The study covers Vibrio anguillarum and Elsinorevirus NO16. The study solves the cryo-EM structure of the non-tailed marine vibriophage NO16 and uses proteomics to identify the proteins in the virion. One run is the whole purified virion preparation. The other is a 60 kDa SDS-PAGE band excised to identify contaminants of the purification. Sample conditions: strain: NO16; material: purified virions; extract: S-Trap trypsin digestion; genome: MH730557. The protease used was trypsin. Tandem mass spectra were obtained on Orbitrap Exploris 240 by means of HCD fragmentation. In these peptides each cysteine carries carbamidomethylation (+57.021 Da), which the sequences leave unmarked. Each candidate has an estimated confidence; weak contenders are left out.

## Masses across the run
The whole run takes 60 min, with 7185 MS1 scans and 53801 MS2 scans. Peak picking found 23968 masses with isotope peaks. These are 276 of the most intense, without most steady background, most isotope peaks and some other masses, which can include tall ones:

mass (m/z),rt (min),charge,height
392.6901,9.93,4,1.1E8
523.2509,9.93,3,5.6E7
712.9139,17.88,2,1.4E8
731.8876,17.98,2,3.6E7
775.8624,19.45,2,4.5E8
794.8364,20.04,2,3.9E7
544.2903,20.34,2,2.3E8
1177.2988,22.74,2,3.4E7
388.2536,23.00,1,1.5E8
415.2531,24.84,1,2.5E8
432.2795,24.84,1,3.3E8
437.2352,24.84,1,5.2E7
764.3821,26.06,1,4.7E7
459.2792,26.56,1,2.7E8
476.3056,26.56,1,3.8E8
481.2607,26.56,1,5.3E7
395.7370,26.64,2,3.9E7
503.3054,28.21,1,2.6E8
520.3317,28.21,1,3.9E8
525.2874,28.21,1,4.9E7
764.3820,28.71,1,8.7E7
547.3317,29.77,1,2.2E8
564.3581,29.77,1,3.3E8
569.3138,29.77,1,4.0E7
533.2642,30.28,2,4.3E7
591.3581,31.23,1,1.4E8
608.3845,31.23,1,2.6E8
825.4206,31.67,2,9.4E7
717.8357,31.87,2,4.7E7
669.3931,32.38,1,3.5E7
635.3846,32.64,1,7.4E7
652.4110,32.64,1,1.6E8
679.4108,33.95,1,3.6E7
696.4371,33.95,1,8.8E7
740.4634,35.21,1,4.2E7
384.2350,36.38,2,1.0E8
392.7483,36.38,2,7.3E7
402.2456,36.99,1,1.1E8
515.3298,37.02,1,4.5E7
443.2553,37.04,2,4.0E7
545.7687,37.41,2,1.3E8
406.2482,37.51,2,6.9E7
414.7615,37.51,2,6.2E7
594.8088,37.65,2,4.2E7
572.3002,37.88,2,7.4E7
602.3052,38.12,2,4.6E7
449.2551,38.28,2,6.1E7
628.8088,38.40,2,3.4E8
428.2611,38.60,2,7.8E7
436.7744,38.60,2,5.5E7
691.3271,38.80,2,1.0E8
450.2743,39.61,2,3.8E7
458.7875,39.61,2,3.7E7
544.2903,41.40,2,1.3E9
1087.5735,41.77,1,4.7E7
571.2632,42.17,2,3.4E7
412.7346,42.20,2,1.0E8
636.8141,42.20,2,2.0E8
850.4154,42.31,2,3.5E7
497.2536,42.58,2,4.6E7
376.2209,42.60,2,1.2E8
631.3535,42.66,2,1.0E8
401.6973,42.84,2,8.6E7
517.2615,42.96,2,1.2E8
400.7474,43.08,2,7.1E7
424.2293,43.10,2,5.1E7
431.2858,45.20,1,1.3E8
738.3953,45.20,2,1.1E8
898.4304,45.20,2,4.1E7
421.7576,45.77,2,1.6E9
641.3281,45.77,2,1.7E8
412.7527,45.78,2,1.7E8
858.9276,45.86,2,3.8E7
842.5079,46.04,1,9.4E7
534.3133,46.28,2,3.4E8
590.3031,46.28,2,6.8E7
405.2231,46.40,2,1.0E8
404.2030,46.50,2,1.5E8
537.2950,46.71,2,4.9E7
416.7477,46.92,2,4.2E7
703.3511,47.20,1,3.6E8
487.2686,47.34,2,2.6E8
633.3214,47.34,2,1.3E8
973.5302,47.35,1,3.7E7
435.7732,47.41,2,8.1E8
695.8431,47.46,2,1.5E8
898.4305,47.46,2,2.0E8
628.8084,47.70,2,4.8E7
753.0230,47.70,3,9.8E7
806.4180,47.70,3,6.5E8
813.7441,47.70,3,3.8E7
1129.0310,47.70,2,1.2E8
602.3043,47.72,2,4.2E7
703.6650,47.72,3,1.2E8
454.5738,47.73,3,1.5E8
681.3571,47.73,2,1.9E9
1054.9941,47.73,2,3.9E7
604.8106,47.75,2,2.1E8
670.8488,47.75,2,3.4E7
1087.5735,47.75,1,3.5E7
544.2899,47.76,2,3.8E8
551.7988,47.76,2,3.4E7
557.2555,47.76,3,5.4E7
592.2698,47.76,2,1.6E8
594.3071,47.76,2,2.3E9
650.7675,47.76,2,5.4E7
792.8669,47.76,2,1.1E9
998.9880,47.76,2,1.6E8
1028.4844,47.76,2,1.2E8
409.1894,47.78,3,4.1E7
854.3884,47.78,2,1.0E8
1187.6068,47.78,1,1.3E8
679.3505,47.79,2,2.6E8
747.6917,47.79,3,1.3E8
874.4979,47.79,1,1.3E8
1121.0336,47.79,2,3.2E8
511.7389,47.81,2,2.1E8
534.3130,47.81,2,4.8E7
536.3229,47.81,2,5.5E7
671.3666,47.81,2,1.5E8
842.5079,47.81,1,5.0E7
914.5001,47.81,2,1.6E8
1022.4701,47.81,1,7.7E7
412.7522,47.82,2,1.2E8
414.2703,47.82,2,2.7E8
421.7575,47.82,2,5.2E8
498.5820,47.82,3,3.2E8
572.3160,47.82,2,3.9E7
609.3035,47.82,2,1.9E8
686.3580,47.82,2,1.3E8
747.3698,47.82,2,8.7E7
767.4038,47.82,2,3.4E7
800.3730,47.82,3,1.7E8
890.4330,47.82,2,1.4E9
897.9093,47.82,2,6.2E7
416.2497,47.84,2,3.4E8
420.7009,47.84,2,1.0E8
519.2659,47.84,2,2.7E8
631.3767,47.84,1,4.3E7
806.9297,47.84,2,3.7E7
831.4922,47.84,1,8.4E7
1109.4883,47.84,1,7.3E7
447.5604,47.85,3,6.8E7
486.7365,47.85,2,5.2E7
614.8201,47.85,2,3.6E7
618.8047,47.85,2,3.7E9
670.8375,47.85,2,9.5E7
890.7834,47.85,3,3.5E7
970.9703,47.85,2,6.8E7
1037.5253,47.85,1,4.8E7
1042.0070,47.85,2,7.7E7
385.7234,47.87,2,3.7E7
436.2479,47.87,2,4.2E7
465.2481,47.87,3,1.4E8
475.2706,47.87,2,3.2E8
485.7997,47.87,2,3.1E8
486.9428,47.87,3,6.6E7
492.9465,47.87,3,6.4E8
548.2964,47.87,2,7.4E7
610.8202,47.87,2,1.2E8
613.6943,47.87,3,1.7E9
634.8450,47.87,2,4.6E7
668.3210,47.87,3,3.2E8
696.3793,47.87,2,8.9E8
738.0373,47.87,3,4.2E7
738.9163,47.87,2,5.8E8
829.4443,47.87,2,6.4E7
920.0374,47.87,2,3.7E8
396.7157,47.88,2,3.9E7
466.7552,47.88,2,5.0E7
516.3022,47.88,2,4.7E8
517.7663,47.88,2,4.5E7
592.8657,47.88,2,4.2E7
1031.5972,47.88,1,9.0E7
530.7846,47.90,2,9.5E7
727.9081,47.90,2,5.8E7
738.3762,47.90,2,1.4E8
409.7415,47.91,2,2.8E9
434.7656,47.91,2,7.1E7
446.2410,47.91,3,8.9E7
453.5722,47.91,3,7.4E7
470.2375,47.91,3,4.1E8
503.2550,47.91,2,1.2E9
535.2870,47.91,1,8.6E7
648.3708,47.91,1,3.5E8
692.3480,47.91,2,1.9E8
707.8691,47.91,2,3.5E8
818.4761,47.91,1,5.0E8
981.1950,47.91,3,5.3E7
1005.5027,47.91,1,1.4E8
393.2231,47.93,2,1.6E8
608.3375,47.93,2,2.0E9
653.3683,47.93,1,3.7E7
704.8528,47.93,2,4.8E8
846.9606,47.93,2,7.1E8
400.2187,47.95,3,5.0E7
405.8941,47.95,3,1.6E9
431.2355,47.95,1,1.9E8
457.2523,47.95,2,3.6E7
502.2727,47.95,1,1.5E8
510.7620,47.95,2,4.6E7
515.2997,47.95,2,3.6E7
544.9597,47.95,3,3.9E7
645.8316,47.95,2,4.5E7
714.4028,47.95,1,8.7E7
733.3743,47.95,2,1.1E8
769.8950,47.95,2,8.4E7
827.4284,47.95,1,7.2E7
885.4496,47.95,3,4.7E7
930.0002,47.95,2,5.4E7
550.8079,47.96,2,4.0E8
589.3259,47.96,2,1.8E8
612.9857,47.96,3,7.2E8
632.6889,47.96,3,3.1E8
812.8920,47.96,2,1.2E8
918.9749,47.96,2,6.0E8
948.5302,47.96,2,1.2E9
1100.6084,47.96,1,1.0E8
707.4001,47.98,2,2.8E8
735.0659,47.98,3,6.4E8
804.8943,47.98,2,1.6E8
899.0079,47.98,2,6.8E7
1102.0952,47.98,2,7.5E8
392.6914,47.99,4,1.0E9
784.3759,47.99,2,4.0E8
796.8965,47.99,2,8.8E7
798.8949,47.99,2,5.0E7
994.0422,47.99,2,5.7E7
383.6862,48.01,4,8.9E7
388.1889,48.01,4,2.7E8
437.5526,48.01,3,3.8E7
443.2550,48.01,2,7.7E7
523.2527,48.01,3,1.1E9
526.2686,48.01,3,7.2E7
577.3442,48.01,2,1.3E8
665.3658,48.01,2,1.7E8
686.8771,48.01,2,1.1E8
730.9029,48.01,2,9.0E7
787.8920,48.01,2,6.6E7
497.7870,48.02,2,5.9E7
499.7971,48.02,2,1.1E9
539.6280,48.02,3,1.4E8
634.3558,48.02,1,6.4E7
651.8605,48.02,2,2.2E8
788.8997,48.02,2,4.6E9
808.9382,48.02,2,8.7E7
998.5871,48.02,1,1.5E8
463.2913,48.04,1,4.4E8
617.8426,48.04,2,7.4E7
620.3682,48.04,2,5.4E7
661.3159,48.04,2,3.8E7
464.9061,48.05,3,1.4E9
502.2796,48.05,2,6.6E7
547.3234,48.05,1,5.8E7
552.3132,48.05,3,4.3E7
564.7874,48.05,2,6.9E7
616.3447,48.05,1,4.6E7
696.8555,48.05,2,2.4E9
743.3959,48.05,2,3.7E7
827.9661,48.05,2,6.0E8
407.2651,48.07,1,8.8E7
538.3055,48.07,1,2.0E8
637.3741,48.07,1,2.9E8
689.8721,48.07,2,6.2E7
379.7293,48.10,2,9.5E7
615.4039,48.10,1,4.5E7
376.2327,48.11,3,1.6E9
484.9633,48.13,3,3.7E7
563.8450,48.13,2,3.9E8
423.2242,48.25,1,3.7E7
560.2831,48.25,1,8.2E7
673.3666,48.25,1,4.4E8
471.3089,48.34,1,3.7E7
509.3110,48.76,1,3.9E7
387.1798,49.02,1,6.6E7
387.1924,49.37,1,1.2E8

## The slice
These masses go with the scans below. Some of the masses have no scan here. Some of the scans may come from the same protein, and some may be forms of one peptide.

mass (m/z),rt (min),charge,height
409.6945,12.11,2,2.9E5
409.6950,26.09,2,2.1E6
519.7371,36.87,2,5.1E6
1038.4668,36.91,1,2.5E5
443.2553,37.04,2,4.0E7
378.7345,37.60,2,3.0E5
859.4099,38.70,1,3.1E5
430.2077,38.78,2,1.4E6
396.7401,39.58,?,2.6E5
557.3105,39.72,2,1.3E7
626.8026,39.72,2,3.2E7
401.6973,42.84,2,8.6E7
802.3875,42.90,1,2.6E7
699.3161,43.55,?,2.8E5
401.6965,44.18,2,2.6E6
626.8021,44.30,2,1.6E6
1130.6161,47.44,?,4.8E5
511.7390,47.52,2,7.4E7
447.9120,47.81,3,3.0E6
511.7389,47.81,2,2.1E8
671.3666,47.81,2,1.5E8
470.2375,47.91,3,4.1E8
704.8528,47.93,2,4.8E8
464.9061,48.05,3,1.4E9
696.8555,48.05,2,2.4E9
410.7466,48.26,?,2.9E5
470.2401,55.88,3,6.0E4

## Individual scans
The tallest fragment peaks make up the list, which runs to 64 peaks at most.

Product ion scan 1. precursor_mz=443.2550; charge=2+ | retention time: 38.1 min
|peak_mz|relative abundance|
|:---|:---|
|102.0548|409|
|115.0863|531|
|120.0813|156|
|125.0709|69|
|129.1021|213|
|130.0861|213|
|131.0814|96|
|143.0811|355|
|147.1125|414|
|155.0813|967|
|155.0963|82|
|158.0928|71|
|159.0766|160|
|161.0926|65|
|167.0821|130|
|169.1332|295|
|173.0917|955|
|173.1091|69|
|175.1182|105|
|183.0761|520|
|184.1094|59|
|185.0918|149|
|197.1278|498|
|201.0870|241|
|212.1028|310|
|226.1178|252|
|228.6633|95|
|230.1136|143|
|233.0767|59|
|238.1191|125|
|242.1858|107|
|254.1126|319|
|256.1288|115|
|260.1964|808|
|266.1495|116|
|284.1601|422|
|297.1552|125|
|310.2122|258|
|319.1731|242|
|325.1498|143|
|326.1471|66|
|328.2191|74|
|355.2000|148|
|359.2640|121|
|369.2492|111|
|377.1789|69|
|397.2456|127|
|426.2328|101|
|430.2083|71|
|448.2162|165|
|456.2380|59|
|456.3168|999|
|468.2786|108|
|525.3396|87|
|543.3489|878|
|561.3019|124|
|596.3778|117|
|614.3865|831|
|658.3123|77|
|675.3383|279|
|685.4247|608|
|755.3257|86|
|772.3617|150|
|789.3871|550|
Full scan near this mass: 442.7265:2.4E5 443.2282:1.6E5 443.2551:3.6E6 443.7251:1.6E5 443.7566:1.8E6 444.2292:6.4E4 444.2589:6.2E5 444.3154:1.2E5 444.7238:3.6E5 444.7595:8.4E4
Proposed sequence: EAAASPVLK, probability 99%
Protein: Viral coat protein P2 N-terminal domain-containing protein (EAY07_15855, A0AAW4ARE3)
Assigned peaks: 102.05: a1, 115.09: int. AA-CO, 129.10: y1-H2O, 130.09: y1-NH3, 131.08: int. AS-CO, 143.08: int. AA, 147.11: y1, 159.08: int. AS, 167.08: int. SP-H2O, 169.13: int. PV-CO, 173.09: a2, 183.08: b2-H2O, 185.09: int. SP, 197.13: int. PV, 201.09: b2, 212.10: int. AAS-H2O, 228.66: y4^2+, 230.11: int. AAS, 238.12: int. ASP-H2O, 242.19: y2-H2O, 254.11: b3-H2O, 256.13: int. ASP, 260.20: y2, 266.15: int. SPV-H2O, 284.16: int. SPV, 310.21: int. PVL, 325.15: b4-H2O, 355.20: int. ASPV, 359.26: y3, 397.25: int. SPVL, 456.32: y4, 525.34: y5-H2O, 543.35: y5, 596.38: y6-H2O, 614.39: y6, 685.42: y7

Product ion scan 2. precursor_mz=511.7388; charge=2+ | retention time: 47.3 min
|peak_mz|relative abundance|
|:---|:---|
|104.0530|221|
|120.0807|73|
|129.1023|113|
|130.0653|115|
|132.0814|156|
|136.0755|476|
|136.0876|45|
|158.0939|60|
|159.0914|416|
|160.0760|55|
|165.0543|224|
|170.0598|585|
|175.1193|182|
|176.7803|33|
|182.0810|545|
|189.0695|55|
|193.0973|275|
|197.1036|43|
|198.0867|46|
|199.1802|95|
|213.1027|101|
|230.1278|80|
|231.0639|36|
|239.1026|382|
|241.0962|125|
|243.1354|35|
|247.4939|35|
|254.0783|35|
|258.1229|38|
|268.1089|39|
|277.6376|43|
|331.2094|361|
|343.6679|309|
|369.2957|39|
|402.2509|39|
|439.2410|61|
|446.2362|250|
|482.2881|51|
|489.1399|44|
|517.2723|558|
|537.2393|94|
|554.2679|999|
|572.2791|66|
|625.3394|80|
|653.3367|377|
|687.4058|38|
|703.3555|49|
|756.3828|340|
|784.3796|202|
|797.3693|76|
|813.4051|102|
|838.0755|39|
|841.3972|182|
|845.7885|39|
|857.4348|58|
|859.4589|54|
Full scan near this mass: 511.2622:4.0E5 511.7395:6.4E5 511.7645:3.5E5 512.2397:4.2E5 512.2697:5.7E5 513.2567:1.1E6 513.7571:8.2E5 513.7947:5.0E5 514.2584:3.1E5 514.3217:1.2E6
Proposed sequence: RGPQDVMGY, probability 99%
Protein: Viral coat protein P2 N-terminal domain-containing protein (EAY07_15855, A0AAW4ARE3)
Assigned peaks: 104.05: Imm-M, 136.08: Imm-Y, 182.08: y1, 197.10: b2-NH3, 239.10: y2, 277.64: b5^2+, 439.24: b4, 537.24: b5-NH3, 554.27: b5, 625.34: a6, 653.34: b6, 756.38: a7, 784.38: b7, 813.41: a8, 841.40: b8

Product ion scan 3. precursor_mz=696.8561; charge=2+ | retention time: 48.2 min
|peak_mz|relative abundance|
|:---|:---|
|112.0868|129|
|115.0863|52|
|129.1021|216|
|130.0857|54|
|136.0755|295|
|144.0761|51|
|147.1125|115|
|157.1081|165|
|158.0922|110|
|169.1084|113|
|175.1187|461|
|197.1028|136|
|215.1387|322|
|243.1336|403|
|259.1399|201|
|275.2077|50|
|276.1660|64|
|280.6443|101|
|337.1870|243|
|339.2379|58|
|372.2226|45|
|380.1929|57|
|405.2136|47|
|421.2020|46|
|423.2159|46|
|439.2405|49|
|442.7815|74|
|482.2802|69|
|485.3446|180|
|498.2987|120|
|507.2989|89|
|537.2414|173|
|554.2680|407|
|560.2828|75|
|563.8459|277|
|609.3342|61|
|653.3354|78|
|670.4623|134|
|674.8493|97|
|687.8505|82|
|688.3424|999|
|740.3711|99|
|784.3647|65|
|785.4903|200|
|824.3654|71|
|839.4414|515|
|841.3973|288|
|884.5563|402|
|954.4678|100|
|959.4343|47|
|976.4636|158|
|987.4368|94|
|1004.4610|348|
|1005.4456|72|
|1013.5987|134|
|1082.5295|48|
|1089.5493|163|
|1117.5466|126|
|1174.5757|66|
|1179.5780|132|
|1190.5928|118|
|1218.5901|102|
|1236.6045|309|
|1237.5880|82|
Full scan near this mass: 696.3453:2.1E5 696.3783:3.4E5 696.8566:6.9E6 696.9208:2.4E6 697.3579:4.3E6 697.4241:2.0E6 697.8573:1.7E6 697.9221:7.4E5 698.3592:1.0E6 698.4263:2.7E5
Against scan 2, the neutral mass is about 370.23 Da heavier. Recurring here: scan 2's b4, b5, b6 and b8. Shifted by that mass: scan 2's y2 to 609.33 (y5 here).
Proposed sequence: RGPQDVMGYITR, probability 99%
Protein: Viral coat protein P2 N-terminal domain-containing protein (EAY07_15855, A0AAW4ARE3)
Assigned peaks: 112.09: Imm-R-NH3, 136.08: Imm-Y, 157.11: y1-H2O, 158.09: y1-NH3, 175.12: y1, 197.10: b2-NH3, 215.14: int. IT, 259.14: y2-NH3, 276.17: y2, 372.22: y3-NH3, 421.20: b8^2+, 439.24: b4, 537.24: b5-NH3, 554.27: b5, 609.33: y5, 653.34: b6, 687.85: p-H2O^2+, 688.34: p-NH3^2+, 740.37: y6, 824.37: b8-NH3, 839.44: y7, 841.40: b8, 954.47: y8, 976.46: a9, 987.44: b9-NH3, 1004.46: b9, 1082.53: y9, 1089.55: a10, 1117.55: b10, 1179.58: y10, 1190.59: a11, 1218.59: b11, 1236.60: y11

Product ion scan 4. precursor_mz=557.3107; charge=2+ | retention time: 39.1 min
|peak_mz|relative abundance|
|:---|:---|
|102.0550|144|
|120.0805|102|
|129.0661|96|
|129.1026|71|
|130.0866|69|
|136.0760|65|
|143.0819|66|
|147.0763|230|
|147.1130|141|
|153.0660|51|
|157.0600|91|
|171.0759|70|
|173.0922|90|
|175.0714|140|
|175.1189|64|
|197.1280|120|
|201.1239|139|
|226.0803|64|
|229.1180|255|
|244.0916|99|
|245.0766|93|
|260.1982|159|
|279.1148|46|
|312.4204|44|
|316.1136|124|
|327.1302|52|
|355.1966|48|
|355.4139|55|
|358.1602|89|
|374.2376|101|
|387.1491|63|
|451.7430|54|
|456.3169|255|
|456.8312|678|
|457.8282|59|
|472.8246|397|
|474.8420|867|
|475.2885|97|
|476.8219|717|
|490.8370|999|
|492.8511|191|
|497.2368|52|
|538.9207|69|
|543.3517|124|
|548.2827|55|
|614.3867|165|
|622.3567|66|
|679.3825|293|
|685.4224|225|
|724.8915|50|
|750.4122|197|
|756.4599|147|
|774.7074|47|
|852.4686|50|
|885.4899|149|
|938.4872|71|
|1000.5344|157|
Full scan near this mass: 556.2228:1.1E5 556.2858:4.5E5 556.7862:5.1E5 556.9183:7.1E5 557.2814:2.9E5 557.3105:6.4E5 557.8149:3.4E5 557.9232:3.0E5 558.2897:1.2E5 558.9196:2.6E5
Against scan 1, this peptide measures about 228.11 Da heavier. The peaks in common include that scan's y1, y2, y4, y5, y6 and y7.
Proposed sequence: IDEAAASPVLK, probability 99%
Protein: Viral coat protein P2 N-terminal domain-containing protein (EAY07_15855, A0AAW4ARE3)
Assigned peaks: 102.06: Imm-E, 129.10: y1-H2O, 130.09: y1-NH3, 147.11: y1, 201.12: a2, 229.12: b2, 260.20: y2, 316.11: int. DEA, 355.20: int. ASPV, 358.16: b3, 387.15: int. DEAA, 456.32: y4, 543.35: y5, 614.39: y6, 685.42: y7, 756.46: y8, 1000.53: y10

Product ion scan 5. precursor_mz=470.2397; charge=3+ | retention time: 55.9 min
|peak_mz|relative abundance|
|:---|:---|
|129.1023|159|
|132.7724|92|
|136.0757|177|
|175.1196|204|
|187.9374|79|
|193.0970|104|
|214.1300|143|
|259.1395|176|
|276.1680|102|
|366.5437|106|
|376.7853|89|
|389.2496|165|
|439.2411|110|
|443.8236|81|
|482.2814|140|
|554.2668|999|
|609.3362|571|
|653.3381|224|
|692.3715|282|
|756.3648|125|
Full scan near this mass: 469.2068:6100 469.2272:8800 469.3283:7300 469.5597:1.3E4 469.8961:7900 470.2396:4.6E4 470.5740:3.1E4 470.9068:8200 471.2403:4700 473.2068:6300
Compared with scan 3, the neutral mass is about 16.00 Da heavier. Recurring here: that scan's b4, b5, b6, y1, y2 and y5. Shifted by that mass: that scan's y6 to 756.36.
Proposed sequence: RGPQDVM(ox)GYITR, probability 99%
Protein: Viral coat protein P2 N-terminal domain-containing protein (EAY07_15855, A0AAW4ARE3)
Assigned peaks: 136.08: Imm-Y, 175.12: y1, 214.13: b2, 259.14: y2-NH3, 276.17: y2, 389.25: y3, 439.24: b4, 554.27: b5, 609.34: y5, 653.34: b6, 692.37: y6-CH4SO, 756.36: y6

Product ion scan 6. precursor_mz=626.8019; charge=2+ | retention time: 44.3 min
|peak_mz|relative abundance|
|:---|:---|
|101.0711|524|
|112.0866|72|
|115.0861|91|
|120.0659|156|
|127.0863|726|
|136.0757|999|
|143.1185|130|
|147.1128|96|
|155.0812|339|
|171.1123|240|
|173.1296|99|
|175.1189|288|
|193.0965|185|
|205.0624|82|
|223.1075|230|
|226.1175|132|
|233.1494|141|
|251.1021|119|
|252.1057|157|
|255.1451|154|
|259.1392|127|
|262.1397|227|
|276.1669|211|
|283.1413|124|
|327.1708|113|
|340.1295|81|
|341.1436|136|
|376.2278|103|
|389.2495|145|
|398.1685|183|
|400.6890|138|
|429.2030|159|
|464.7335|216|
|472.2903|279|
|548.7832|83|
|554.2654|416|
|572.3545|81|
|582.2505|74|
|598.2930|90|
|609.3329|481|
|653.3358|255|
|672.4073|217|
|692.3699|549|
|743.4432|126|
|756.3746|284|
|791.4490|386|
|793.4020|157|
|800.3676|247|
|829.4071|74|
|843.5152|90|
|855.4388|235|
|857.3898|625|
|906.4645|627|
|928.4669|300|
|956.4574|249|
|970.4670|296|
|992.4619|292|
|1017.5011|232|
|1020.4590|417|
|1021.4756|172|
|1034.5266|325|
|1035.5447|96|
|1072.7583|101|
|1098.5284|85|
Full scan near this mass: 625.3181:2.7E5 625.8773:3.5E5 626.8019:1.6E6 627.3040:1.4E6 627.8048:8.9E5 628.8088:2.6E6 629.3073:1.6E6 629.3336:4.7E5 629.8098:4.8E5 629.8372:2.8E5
Against scan 5, the neutral mass is about 156.11 Da lighter. Recurring here: that scan's y1, y2, y3, y5 and y6. Moved by the same mass: scan 5's b4 to 283.14 (b3 here), b5 to 398.17 (b4 here).
Proposed sequence: GPQDVM(ox)GYITR, probability 99%
Protein: Viral coat protein P2 N-terminal domain-containing protein (EAY07_15855, A0AAW4ARE3)
Assigned peaks: 101.07: Imm-Q, 112.09: Imm-R-NH3, 127.09: a2, 136.08: Imm-Y, 155.08: b2, 175.12: y1, 255.15: a3, 259.14: y2-NH3, 276.17: y2, 283.14: b3, 341.14: int. PQD, 389.25: y3, 398.17: b4, 598.29: y10^2+, 609.33: y5, 692.37: y6-CH4SO, 756.37: y6, 855.44: y7, 906.46: y8-CH4SO, 970.47: y8, 1034.53: y9-CH4SO, 1098.53: y9

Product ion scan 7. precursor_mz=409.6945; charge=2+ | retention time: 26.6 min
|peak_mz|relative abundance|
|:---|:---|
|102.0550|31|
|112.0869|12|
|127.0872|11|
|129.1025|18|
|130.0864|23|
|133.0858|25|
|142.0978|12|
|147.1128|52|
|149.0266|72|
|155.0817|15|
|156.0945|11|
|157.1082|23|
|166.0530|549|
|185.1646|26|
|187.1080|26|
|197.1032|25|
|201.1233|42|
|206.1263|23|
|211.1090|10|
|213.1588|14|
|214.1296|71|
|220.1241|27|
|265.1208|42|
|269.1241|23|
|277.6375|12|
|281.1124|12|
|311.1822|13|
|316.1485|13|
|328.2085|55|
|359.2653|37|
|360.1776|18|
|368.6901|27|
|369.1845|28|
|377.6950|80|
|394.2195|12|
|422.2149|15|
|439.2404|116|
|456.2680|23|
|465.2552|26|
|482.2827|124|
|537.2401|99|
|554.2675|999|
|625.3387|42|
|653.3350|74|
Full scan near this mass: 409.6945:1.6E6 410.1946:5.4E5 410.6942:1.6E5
Compared with scan 5, this peptide measures about 590.32 Da lighter. The peaks in common include that scan's b2, b4, b5 and b6.
Proposed sequence: RGPQDVM(ox), probability 98%
Protein: Viral coat protein P2 N-terminal domain-containing protein (EAY07_15855, A0AAW4ARE3)
Assigned peaks: 102.06: y1-CH4SO, 112.09: Imm-R-NH3, 127.09: int. GP-CO, 155.08: int. GP, 166.05: y1, 197.10: b2-NH3, 201.12: y2-CH4SO, 214.13: b2, 220.12: b4^2+, 265.12: y2, 269.12: b5-NH3^2+, 277.64: b5^2+, 311.18: b3, 316.15: y3-CH4SO, 377.70: p-CH4SO^2+, 422.21: b4-NH3, 439.24: b4, 537.24: b5-NH3, 554.27: b5, 625.34: a6, 653.34: b6

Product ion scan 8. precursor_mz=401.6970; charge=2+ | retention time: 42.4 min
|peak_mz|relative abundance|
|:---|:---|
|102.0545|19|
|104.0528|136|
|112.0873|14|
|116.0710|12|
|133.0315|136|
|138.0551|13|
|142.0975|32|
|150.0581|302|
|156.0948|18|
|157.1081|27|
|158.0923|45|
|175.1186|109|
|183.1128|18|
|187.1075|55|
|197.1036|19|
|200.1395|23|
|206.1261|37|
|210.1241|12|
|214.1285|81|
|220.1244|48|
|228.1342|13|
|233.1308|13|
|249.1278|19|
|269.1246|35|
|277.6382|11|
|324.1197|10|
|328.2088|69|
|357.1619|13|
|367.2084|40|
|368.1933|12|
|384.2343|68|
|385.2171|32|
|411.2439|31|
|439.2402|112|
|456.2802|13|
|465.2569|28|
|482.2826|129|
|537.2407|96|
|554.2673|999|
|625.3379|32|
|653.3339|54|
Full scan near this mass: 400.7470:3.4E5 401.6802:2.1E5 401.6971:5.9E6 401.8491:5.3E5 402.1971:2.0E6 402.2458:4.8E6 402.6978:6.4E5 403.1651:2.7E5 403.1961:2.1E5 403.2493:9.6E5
Compared with scan 7, this peptide measures about 16.00 Da lighter. Shared peaks include scan 7's b2, b4, b4^2+, b5, b5^2+ and b6. Moved by the same mass: that scan's y1 to 150.06, y2 to 249.13.
Proposed sequence: RGPQDVM, probability 90%
Protein: Viral coat protein P2 N-terminal domain-containing protein (EAY07_15855, A0AAW4ARE3)
Assigned peaks: 104.05: Imm-M, 112.09: Imm-R-NH3, 150.06: y1, 197.10: b2-NH3, 214.13: b2, 220.12: b4^2+, 249.13: y2, 269.12: b5-NH3^2+, 277.64: b5^2+, 411.24: a4, 439.24: b4, 537.24: b5-NH3, 554.27: b5, 625.34: a6, 653.33: b6

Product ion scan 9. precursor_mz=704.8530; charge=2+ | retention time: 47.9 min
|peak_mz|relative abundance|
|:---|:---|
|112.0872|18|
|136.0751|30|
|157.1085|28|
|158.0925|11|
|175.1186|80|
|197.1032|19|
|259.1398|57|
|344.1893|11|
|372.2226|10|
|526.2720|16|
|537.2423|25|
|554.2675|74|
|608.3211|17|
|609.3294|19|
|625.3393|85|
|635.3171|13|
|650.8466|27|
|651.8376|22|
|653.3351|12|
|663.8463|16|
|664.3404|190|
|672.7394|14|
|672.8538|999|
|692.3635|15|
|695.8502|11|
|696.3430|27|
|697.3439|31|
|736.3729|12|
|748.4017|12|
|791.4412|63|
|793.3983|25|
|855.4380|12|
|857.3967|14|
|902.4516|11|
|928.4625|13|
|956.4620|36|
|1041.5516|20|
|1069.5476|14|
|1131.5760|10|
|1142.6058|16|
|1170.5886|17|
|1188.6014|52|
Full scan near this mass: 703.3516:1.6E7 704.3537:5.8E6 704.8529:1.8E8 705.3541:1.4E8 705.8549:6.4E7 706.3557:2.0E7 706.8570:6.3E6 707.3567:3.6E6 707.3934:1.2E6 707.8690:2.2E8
The same neutral mass as scan 5, at another charge, but 8 min earlier. Shared peaks include that scan's b5, b6, y1 and y5.
Proposed sequence: RGPQDVM(ox)GYITR, probability 90%
Protein: Viral coat protein P2 N-terminal domain-containing protein (EAY07_15855, A0AAW4ARE3)
Assigned peaks: 112.09: Imm-R-NH3, 136.08: Imm-Y, 157.11: y1-H2O, 158.09: y1-NH3, 175.12: y1, 197.10: b2-NH3, 259.14: y2-NH3, 372.22: y3-NH3, 526.27: a5, 537.24: b5-NH3, 554.27: b5, 609.33: y5, 625.34: a6, 653.34: b6, 672.85: p-CH4SO^2+, 695.85: p-H2O^2+, 696.34: p-NH3^2+, 736.37: b7-CH4SO, 791.44: y7-CH4SO, 793.40: b8-CH4SO, 855.44: y7, 857.40: b8, 956.46: b9-CH4SO, 1069.55: b10-CH4SO, 1131.58: y10-CH4SO, 1170.59: b11-CH4SO, 1188.60: y11-CH4SO

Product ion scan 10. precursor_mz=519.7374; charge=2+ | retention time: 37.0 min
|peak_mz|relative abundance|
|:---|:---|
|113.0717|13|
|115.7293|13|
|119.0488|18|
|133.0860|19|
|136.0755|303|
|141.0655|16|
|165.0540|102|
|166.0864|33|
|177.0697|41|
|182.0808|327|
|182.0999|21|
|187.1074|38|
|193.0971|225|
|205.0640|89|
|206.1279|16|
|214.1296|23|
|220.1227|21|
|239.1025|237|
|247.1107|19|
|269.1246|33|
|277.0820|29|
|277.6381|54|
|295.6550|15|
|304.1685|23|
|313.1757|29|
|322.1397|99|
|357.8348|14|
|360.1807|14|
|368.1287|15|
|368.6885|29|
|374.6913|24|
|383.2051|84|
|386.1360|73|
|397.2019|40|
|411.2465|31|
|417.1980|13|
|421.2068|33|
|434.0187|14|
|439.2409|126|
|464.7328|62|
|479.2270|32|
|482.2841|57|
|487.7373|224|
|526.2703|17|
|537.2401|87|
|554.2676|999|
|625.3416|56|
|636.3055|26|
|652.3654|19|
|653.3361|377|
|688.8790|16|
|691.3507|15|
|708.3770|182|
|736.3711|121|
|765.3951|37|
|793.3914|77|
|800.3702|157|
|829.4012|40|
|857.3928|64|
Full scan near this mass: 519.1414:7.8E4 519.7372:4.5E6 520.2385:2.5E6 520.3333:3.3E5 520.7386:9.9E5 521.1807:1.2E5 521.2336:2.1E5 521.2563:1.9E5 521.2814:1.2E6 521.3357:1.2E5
Relative to scan 2, the neutral mass is about 16.00 Da heavier. The peaks in common include that scan's b4, b5, b5^2+, b6, y1 and y2. Shifted by that mass: scan 2's b7 to 800.37, b8 to 857.39.
Proposed sequence: RGPQDVM(ox)GY, probability 99%
Protein: Viral coat protein P2 N-terminal domain-containing protein (EAY07_15855, A0AAW4ARE3)
Assigned peaks: 136.08: Imm-Y, 177.07: int. M(ox)G-CO, 182.08: y1, 205.06: int. M(ox)G, 214.13: b2, 220.12: b4^2+, 239.10: y2, 247.11: int. VM(ox), 269.12: b5-NH3^2+, 277.64: b5^2+, 322.14: y3-CH4SO, 368.13: y3-H2O, 386.14: y3, 411.25: a4, 421.21: y4-CH4SO, 439.24: b4, 487.74: p-CH4SO^2+, 526.27: a5, 537.24: b5-NH3, 554.27: b5, 625.34: a6, 636.31: b6-NH3, 653.34: b6, 736.37: b7-CH4SO, 793.39: b8-CH4SO, 800.37: b7, 829.40: a8, 857.39: b8

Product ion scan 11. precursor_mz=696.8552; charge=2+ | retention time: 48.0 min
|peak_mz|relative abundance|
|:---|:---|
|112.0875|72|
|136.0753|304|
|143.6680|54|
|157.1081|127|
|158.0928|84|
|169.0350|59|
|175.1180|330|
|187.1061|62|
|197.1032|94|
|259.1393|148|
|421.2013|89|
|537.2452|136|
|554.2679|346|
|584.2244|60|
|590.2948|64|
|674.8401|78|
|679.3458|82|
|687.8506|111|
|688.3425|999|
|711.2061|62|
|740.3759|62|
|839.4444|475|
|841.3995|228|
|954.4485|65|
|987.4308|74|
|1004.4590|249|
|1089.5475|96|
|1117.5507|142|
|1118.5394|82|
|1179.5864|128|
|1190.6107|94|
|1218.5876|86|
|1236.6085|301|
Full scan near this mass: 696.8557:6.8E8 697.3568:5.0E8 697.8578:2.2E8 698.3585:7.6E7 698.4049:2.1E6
The same precursor as scan 3 and at about the same time. The peaks in common include scan 3's b9, b10, b11, y1, y6, y7, y10 and y11.
Proposed sequence: RGPQDVMGYITR, probability 99%
Protein: Viral coat protein P2 N-terminal domain-containing protein (EAY07_15855, A0AAW4ARE3)
Assigned peaks: 112.09: Imm-R-NH3, 136.08: Imm-Y, 157.11: y1-H2O, 158.09: y1-NH3, 175.12: y1, 197.10: b2-NH3, 259.14: y2-NH3, 421.20: b8^2+, 537.25: b5-NH3, 554.27: b5, 590.29: y10^2+, 687.85: p-H2O^2+, 688.34: p-NH3^2+, 740.38: y6, 839.44: y7, 841.40: b8, 987.43: b9-NH3, 1004.46: b9, 1089.55: a10, 1117.55: b10, 1179.59: y10, 1218.59: b11, 1236.61: y11

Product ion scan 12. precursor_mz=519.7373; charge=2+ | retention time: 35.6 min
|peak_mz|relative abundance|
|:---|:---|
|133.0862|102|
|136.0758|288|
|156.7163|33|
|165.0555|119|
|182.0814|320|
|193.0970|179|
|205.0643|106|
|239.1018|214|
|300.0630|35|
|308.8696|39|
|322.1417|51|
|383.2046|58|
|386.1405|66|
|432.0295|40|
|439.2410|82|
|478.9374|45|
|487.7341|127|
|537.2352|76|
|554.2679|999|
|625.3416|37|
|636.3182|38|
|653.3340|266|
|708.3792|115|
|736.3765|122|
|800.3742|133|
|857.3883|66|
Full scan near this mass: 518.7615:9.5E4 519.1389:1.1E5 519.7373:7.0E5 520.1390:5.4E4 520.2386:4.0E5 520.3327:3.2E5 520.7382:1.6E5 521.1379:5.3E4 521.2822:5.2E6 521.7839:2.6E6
The same precursor as scan 10. Shared peaks include that scan's b4, b5, b6, b7, b8, y1, y2 and y3.
Proposed sequence: RGPQDVM(ox)GY, probability 99%
Protein: Viral coat protein P2 N-terminal domain-containing protein (EAY07_15855, A0AAW4ARE3)
Assigned peaks: 136.08: Imm-Y, 182.08: y1, 205.06: int. M(ox)G, 239.10: y2, 322.14: y3-CH4SO, 386.14: y3, 439.24: b4, 487.73: p-CH4SO^2+, 537.24: b5-NH3, 554.27: b5, 625.34: a6, 636.32: b6-NH3, 653.33: b6, 736.38: b7-CH4SO, 800.37: b7, 857.39: b8

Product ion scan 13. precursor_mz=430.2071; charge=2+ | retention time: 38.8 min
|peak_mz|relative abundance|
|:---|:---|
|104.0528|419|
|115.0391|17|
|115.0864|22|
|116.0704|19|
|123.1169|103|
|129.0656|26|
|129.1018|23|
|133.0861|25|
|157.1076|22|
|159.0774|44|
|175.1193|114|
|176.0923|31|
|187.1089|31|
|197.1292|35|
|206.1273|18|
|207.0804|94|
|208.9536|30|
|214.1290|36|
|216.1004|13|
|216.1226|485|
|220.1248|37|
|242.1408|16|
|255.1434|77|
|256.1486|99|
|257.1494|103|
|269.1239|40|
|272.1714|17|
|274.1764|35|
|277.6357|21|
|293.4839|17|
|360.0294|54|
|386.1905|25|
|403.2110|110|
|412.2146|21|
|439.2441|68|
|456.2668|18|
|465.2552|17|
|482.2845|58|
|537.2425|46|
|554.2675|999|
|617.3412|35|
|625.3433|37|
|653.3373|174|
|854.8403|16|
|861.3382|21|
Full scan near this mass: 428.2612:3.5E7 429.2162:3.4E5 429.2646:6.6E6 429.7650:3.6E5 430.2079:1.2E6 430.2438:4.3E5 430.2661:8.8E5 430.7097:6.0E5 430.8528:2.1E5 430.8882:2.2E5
Relative to scan 8, the neutral mass is about 57.02 Da heavier. Shared peaks include that scan's b2, b4, b4^2+, b5, b5^2+ and b6. Moved by the same mass: scan 8's y1 to 207.08 (y2 here).
Proposed sequence: RGPQDVMG, probability 90%
Protein: Viral coat protein P2 N-terminal domain-containing protein (EAY07_15855, A0AAW4ARE3)
Assigned peaks: 104.05: Imm-M, 207.08: y2, 214.13: b2, 220.12: b4^2+, 269.12: b5-NH3^2+, 277.64: b5^2+, 439.24: b4, 537.24: b5-NH3, 554.27: b5, 625.34: a6, 653.34: b6

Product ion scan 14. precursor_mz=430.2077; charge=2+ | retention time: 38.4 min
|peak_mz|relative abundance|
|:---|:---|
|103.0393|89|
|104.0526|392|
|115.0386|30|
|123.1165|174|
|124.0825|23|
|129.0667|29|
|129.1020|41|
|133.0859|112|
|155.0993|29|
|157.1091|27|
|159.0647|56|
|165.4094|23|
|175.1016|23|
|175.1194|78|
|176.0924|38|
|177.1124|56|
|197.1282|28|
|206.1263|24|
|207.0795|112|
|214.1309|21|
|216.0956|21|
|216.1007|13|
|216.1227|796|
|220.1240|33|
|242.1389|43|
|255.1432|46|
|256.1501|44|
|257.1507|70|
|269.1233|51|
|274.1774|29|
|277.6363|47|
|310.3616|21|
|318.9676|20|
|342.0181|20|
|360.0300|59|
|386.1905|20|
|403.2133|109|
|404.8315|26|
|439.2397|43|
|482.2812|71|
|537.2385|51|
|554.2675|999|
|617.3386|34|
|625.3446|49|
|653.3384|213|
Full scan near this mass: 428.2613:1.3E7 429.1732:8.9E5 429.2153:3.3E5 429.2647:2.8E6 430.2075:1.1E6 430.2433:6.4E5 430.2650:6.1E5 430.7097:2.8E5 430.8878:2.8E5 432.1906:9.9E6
Same precursor as scan 13 and at about the same time. Recurring here: that scan's b2, b4, b4^2+, b5, b5^2+, b6 and y2.
Proposed sequence: RGPQDVMG, probability 85%; something unlisted, probability 15%
Protein: Viral coat protein P2 N-terminal domain-containing protein (EAY07_15855, A0AAW4ARE3)
Assigned peaks: 104.05: Imm-M, 207.08: y2, 214.13: b2, 220.12: b4^2+, 269.12: b5-NH3^2+, 277.64: b5^2+, 439.24: b4, 537.24: b5-NH3, 554.27: b5, 625.34: a6, 653.34: b6

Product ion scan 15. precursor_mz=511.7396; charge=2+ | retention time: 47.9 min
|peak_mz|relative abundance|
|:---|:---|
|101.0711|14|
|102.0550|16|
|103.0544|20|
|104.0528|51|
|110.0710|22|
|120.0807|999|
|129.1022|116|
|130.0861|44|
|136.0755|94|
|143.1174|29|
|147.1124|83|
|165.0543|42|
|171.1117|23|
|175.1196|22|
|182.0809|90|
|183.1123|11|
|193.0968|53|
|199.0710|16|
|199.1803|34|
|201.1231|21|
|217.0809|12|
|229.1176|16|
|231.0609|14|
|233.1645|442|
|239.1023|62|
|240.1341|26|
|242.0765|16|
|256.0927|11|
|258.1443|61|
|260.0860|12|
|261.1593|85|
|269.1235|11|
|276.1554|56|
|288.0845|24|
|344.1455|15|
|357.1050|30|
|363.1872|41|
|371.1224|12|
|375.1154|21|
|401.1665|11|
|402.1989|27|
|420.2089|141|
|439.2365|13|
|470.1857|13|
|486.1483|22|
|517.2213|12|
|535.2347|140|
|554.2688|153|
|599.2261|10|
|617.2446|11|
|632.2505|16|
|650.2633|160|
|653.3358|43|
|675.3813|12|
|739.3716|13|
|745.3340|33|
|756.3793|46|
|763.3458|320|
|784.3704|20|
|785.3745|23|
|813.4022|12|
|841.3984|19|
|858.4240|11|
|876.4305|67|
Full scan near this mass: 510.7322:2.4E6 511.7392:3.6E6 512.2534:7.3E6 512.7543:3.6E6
Same precursor as scan 2. Shared peaks include that scan's b4, b5, b6, b7, b8, y1 and y2.
Proposed sequence: RGPQDVMGY, probability 75%; something unlisted, probability 25%
Protein: Viral coat protein P2 N-terminal domain-containing protein (EAY07_15855, A0AAW4ARE3), if the peptide is right
Assigned peaks: 101.07: Imm-Q, 104.05: Imm-M, 136.08: Imm-Y, 182.08: y1, 239.10: y2, 269.12: b5-NH3^2+, 439.24: b4, 554.27: b5, 653.34: b6, 756.38: a7, 784.37: b7, 813.40: a8, 841.40: b8

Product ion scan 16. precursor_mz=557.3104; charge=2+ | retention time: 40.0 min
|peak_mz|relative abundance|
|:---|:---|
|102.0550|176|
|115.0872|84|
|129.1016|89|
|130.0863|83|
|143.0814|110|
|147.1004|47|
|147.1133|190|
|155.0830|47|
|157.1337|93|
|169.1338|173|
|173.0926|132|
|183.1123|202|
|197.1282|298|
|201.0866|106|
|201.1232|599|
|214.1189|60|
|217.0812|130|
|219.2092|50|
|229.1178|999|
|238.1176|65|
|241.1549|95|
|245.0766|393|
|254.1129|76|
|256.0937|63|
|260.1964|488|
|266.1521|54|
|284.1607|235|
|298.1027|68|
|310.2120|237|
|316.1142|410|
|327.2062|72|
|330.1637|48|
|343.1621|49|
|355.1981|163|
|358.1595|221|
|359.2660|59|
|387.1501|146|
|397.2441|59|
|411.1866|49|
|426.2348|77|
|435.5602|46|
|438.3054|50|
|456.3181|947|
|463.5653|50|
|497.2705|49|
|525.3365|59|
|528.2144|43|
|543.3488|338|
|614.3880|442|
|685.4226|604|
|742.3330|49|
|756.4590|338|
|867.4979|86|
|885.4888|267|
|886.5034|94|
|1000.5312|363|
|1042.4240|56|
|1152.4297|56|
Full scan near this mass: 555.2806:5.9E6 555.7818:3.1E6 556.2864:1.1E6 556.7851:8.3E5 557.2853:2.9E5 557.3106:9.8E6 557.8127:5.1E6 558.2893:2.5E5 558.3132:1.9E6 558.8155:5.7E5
Same precursor as scan 4. Recurring here: that scan's y1, y2, y4, y5, y6, y7, y8 and y10.
Proposed sequence: IDEAAASPVLK, probability 99%
Protein: Viral coat protein P2 N-terminal domain-containing protein (EAY07_15855, A0AAW4ARE3)
Assigned peaks: 102.06: Imm-E, 115.09: int. AA-CO, 129.10: y1-H2O, 130.09: y1-NH3, 143.08: int. AA, 147.11: y1, 169.13: int. PV-CO, 173.09: int. EA-CO, 197.13: int. PV, 201.09: int. EA, 201.12: a2, 214.12: int. AAA, 217.08: int. DE-CO, 229.12: b2, 245.08: int. DE, 260.20: y2, 284.16: int. SPV, 298.10: int. DEA-H2O, 310.21: int. PVL, 316.11: int. DEA, 330.16: a3, 343.16: int. EAAA, 355.20: int. ASPV, 358.16: b3, 359.27: y3, 387.15: int. DEAA, 397.24: int. SPVL, 411.19: b4-H2O, 438.31: y4-H2O, 456.32: y4, 525.34: y5-H2O, 543.35: y5, 614.39: y6, 685.42: y7, 756.46: y8, 867.50: y9-H2O, 1000.53: y10

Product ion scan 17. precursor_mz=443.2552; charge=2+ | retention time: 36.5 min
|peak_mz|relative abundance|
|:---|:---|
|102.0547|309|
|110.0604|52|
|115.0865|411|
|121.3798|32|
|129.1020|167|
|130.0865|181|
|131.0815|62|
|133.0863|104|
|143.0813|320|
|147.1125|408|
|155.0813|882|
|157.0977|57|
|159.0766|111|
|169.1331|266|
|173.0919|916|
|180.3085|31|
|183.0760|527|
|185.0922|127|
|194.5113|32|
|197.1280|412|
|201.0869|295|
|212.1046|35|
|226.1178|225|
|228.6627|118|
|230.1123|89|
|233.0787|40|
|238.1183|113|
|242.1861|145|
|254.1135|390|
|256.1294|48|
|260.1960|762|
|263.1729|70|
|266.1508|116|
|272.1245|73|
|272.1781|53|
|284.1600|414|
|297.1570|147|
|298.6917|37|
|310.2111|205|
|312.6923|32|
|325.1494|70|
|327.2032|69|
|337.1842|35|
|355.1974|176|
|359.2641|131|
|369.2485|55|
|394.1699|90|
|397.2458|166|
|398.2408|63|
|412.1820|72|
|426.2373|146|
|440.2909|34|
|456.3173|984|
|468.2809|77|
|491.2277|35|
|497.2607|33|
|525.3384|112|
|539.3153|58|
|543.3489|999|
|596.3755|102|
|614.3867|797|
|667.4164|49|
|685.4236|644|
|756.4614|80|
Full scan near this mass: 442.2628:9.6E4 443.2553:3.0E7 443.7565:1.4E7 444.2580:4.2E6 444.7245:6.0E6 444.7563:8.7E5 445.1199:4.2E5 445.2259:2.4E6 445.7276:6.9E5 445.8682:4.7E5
The same precursor as scan 1, but 2 min earlier. Shared peaks include scan 1's y1, y2, y3, y4, y4^2+, y5, y6 and y7.
Proposed sequence: EAAASPVLK, probability 99%
Protein: Viral coat protein P2 N-terminal domain-containing protein (EAY07_15855, A0AAW4ARE3)
Assigned peaks: 102.05: a1, 115.09: int. AA-CO, 129.10: y1-H2O, 130.09: y1-NH3, 131.08: int. AS-CO, 143.08: int. AA, 147.11: y1, 157.10: int. SP-CO, 159.08: int. AS, 169.13: int. PV-CO, 173.09: a2, 183.08: b2-H2O, 185.09: int. SP, 197.13: int. PV, 201.09: b2, 212.10: int. AAS-H2O, 228.66: y4^2+, 230.11: int. AAS, 238.12: int. ASP-H2O, 242.19: y2-H2O, 254.11: b3-H2O, 256.13: int. ASP, 260.20: y2, 263.17: y5-H2O^2+, 266.15: int. SPV-H2O, 272.12: b3, 272.18: y5^2+, 284.16: int. SPV, 298.69: y6-H2O^2+, 310.21: int. PVL, 325.15: b4-H2O, 355.20: int. ASPV, 359.26: y3, 397.25: int. SPVL, 412.18: b5-H2O, 456.32: y4, 525.34: y5-H2O, 543.35: y5, 596.38: y6-H2O, 614.39: y6, 667.42: y7-H2O, 685.42: y7, 756.46: y8

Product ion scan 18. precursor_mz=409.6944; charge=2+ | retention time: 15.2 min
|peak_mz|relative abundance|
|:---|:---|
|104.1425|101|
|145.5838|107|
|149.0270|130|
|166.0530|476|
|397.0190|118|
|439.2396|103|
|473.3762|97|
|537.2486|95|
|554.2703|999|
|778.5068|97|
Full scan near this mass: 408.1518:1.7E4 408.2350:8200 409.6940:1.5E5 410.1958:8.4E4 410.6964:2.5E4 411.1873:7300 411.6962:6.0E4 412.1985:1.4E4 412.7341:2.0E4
The same precursor as scan 7, but 11 min earlier. The peaks in common include scan 7's b4, b5 and y1.
Proposed sequence: RGPQDVM(ox), probability 99%
Protein: Viral coat protein P2 N-terminal domain-containing protein (EAY07_15855, A0AAW4ARE3)
Assigned peaks: 166.05: y1, 439.24: b4, 537.25: b5-NH3, 554.27: b5

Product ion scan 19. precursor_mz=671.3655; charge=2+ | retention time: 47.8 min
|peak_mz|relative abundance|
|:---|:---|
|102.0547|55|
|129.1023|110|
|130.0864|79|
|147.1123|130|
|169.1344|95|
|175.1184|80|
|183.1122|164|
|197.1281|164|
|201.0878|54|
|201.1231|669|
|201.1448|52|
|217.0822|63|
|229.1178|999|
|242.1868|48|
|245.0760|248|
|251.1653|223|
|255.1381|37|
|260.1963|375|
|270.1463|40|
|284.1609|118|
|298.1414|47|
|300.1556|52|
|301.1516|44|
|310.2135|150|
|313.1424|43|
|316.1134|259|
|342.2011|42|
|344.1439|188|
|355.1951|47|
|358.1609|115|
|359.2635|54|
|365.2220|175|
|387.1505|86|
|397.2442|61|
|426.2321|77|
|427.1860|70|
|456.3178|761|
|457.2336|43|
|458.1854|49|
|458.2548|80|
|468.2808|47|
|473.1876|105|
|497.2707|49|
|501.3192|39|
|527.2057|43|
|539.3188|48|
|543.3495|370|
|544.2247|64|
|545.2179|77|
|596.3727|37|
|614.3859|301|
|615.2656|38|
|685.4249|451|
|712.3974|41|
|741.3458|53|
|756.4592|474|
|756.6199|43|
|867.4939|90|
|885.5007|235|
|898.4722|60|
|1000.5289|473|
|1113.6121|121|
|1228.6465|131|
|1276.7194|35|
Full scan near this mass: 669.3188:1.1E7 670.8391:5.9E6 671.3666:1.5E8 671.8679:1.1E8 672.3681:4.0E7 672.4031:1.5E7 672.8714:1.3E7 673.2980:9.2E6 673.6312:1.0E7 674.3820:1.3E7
Compared with scan 4, the neutral mass is about 228.11 Da heavier. Shared peaks include scan 4's y1, y2, y4, y5, y6, y7, y8 and y10.
Proposed sequence: IDIDEAAASPVLK, probability 99%
Protein: Viral coat protein P2 N-terminal domain-containing protein (EAY07_15855, A0AAW4ARE3)
Assigned peaks: 102.05: Imm-E, 129.10: y1-H2O, 130.09: y1-NH3, 147.11: y1, 169.13: int. PV-CO, 197.13: int. PV, 201.09: int. EA, 201.12: a2, 217.08: int. DE-CO, 229.12: b2, 242.19: y2-H2O, 245.08: int. DE, 260.20: y2, 284.16: int. SPV, 301.15: int. AAAS, 310.21: int. PVL, 316.11: int. DEA, 342.20: b3, 344.14: int. DID, 355.20: int. ASPV, 358.16: int. IDE, 359.26: y3, 387.15: int. DEAA, 397.24: int. SPVL, 456.32: y4, 473.19: int. DIDE, 543.35: y5, 596.37: y6-H2O, 614.39: y6, 685.42: y7, 756.46: y8, 867.49: y9-H2O, 885.50: y9, 1000.53: y10, 1113.61: y11, 1228.65: y12

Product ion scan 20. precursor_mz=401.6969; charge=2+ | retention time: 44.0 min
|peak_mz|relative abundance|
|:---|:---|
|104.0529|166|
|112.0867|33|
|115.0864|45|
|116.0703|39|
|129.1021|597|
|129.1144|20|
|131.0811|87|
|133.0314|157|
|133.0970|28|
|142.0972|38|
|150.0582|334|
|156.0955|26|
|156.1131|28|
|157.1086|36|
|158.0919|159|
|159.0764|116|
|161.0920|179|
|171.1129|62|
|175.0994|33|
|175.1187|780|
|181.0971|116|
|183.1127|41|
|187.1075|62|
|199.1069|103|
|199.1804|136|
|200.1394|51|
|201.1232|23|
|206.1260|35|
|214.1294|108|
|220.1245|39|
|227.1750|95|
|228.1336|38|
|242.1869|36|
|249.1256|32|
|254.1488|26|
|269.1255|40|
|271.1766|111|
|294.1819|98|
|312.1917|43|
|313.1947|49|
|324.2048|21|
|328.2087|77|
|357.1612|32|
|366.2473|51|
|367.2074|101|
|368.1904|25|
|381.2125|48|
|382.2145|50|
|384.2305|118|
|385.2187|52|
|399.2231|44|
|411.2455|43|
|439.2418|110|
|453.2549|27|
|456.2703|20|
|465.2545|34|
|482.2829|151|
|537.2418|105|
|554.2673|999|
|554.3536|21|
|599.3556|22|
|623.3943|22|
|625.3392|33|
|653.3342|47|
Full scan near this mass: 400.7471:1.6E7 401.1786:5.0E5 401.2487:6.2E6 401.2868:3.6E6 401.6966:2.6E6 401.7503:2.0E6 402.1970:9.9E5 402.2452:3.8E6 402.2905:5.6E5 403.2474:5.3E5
The same precursor as scan 8, but 2 min later. Shared peaks include that scan's b2, b4, b4^2+, b5, b6, y1 and y2.
Proposed sequence: RGPQDVM, probability 85%; something unlisted, probability 15%
Protein: Viral coat protein P2 N-terminal domain-containing protein (EAY07_15855, A0AAW4ARE3)
Assigned peaks: 104.05: Imm-M, 112.09: Imm-R-NH3, 129.11: a1, 150.06: y1, 214.13: b2, 220.12: b4^2+, 249.13: y2, 269.13: b5-NH3^2+, 411.25: a4, 439.24: b4, 537.24: b5-NH3, 554.27: b5, 625.34: a6, 653.33: b6

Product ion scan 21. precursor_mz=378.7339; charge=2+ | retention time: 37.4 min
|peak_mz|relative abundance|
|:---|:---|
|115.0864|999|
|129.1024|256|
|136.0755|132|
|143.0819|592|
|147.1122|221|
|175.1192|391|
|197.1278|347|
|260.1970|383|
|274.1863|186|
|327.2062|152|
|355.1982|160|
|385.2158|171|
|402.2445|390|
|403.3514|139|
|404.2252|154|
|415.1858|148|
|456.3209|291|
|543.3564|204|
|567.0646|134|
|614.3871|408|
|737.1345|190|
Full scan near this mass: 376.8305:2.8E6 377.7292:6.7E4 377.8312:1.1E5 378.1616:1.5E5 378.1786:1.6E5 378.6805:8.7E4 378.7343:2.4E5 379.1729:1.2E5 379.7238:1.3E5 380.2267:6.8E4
Relative to scan 1, the neutral mass is about 129.04 Da lighter. The peaks in common include scan 1's y1, y2, y4, y5 and y6.
Proposed sequence: AAASPVLK, probability 99%
Protein: Viral coat protein P2 N-terminal domain-containing protein (EAY07_15855, A0AAW4ARE3)
Assigned peaks: 115.09: a2, 129.10: y1-H2O, 143.08: b2, 147.11: y1, 197.13: int. PV, 260.20: y2, 355.20: int. ASPV, 456.32: y4, 543.36: y5, 614.39: y6

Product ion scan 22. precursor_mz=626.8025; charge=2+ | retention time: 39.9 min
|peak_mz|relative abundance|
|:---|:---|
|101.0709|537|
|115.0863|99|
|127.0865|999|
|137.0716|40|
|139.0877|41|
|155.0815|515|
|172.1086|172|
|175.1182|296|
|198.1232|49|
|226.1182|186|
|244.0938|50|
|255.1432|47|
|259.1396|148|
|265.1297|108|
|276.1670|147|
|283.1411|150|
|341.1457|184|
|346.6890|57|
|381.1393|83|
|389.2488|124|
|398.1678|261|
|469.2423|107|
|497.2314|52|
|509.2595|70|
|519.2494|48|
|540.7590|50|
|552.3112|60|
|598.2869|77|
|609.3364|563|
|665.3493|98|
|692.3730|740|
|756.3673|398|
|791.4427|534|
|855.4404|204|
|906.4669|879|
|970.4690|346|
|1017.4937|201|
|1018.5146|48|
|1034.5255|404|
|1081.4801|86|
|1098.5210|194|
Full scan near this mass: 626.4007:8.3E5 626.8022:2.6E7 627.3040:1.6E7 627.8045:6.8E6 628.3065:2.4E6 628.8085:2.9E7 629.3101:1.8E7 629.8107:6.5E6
Same precursor as scan 6, but 4 min earlier. Recurring here: that scan's y2, y3, y5, y6, y7, y8, y9 and y10^2+.
Proposed sequence: GPQDVM(ox)GYITR, probability 99%
Protein: Viral coat protein P2 N-terminal domain-containing protein (EAY07_15855, A0AAW4ARE3)
Assigned peaks: 101.07: Imm-Q, 127.09: a2, 137.07: b2-H2O, 155.08: b2, 175.12: y1, 198.12: int. PQ-CO, 226.12: int. PQ, 244.09: int. QD, 255.14: a3, 259.14: y2-NH3, 265.13: b3-H2O, 276.17: y2, 283.14: b3, 341.15: int. PQD, 381.14: b4-NH3, 389.25: y3, 398.17: b4, 469.24: a5, 497.23: b5, 540.76: y9-H2O^2+, 552.31: y4, 598.29: y10^2+, 609.34: y5, 692.37: y6-CH4SO, 756.37: y6, 791.44: y7-CH4SO, 855.44: y7, 906.47: y8-CH4SO, 970.47: y8, 1034.53: y9-CH4SO, 1081.48: y9-NH3, 1098.52: y9

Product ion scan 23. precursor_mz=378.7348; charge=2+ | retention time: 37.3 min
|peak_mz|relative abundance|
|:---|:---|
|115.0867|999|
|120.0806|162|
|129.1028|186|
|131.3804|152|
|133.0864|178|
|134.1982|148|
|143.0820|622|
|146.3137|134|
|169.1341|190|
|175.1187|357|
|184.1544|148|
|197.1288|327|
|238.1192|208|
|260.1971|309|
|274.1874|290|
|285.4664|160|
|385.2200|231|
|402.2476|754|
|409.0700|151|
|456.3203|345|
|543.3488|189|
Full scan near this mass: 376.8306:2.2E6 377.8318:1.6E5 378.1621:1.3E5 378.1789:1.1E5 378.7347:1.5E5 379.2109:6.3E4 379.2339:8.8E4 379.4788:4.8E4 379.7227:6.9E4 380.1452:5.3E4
The same precursor as scan 21 and at about the same time. Shared peaks include that scan's b2, y2, y4 and y5.
Proposed sequence: AAASPVLK, probability 99%
Protein: Viral coat protein P2 N-terminal domain-containing protein (EAY07_15855, A0AAW4ARE3)
Assigned peaks: 115.09: a2, 129.10: y1-H2O, 143.08: b2, 260.20: y2, 456.32: y4, 543.35: y5

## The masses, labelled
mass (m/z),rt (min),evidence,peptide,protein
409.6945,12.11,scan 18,RGPQDVM(ox),Viral coat protein P2 N-terminal domain-containing protein (A0AAW4ARE3)
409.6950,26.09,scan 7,RGPQDVM(ox),Viral coat protein P2 N-terminal domain-containing protein (A0AAW4ARE3)
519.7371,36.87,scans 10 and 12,RGPQDVM(ox)GY,Viral coat protein P2 N-terminal domain-containing protein (A0AAW4ARE3)
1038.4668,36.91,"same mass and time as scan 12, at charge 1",RGPQDVM(ox)GY,Viral coat protein P2 N-terminal domain-containing protein (A0AAW4ARE3)
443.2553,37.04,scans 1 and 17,EAAASPVLK,Viral coat protein P2 N-terminal domain-containing protein (A0AAW4ARE3)
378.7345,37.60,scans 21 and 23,AAASPVLK,Viral coat protein P2 N-terminal domain-containing protein (A0AAW4ARE3)
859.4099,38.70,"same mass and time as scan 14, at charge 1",RGPQDVMG,Viral coat protein P2 N-terminal domain-containing protein (A0AAW4ARE3)
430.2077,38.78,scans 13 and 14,RGPQDVMG,Viral coat protein P2 N-terminal domain-containing protein (A0AAW4ARE3)
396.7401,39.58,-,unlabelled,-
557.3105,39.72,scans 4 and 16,IDEAAASPVLK,Viral coat protein P2 N-terminal domain-containing protein (A0AAW4ARE3)
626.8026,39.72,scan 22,GPQDVM(ox)GYITR,Viral coat protein P2 N-terminal domain-containing protein (A0AAW4ARE3)
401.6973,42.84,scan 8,RGPQDVM,Viral coat protein P2 N-terminal domain-containing protein (A0AAW4ARE3)
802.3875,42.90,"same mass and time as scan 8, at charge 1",RGPQDVM,Viral coat protein P2 N-terminal domain-containing protein (A0AAW4ARE3)
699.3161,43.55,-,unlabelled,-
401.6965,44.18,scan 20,RGPQDVM,Viral coat protein P2 N-terminal domain-containing protein (A0AAW4ARE3)
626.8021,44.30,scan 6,GPQDVM(ox)GYITR,Viral coat protein P2 N-terminal domain-containing protein (A0AAW4ARE3)
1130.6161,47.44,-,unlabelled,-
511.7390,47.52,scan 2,RGPQDVMGY,Viral coat protein P2 N-terminal domain-containing protein (A0AAW4ARE3)
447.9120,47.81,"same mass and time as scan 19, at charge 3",IDIDEAAASPVLK,Viral coat protein P2 N-terminal domain-containing protein (A0AAW4ARE3)
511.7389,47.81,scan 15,RGPQDVMGY (uncertain),"Viral coat protein P2 N-terminal domain-containing protein (A0AAW4ARE3), if the peptide is right"
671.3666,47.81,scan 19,IDIDEAAASPVLK,Viral coat protein P2 N-terminal domain-containing protein (A0AAW4ARE3)
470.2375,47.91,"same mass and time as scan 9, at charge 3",RGPQDVM(ox)GYITR,Viral coat protein P2 N-terminal domain-containing protein (A0AAW4ARE3)
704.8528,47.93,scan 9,RGPQDVM(ox)GYITR,Viral coat protein P2 N-terminal domain-containing protein (A0AAW4ARE3)
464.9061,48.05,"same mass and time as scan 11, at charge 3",RGPQDVMGYITR,Viral coat protein P2 N-terminal domain-containing protein (A0AAW4ARE3)
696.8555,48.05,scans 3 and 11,RGPQDVMGYITR,Viral coat protein P2 N-terminal domain-containing protein (A0AAW4ARE3)
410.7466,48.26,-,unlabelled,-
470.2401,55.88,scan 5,RGPQDVM(ox)GYITR,Viral coat protein P2 N-terminal domain-containing protein (A0AAW4ARE3)

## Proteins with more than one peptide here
- Scans 1, 2, 3, 4, 5, 6, 7, 8, 9, 10, 11, 12, 13, 14, 16, 17, 18, 19, 20, 21, 22 and 23: 9 peptides of Viral coat protein P2 N-terminal domain-containing protein (EAY07_15855, A0AAW4ARE3). These scans cover residues 115-127 and 132-143 of its 265 residues. Scan 15 may belong here too.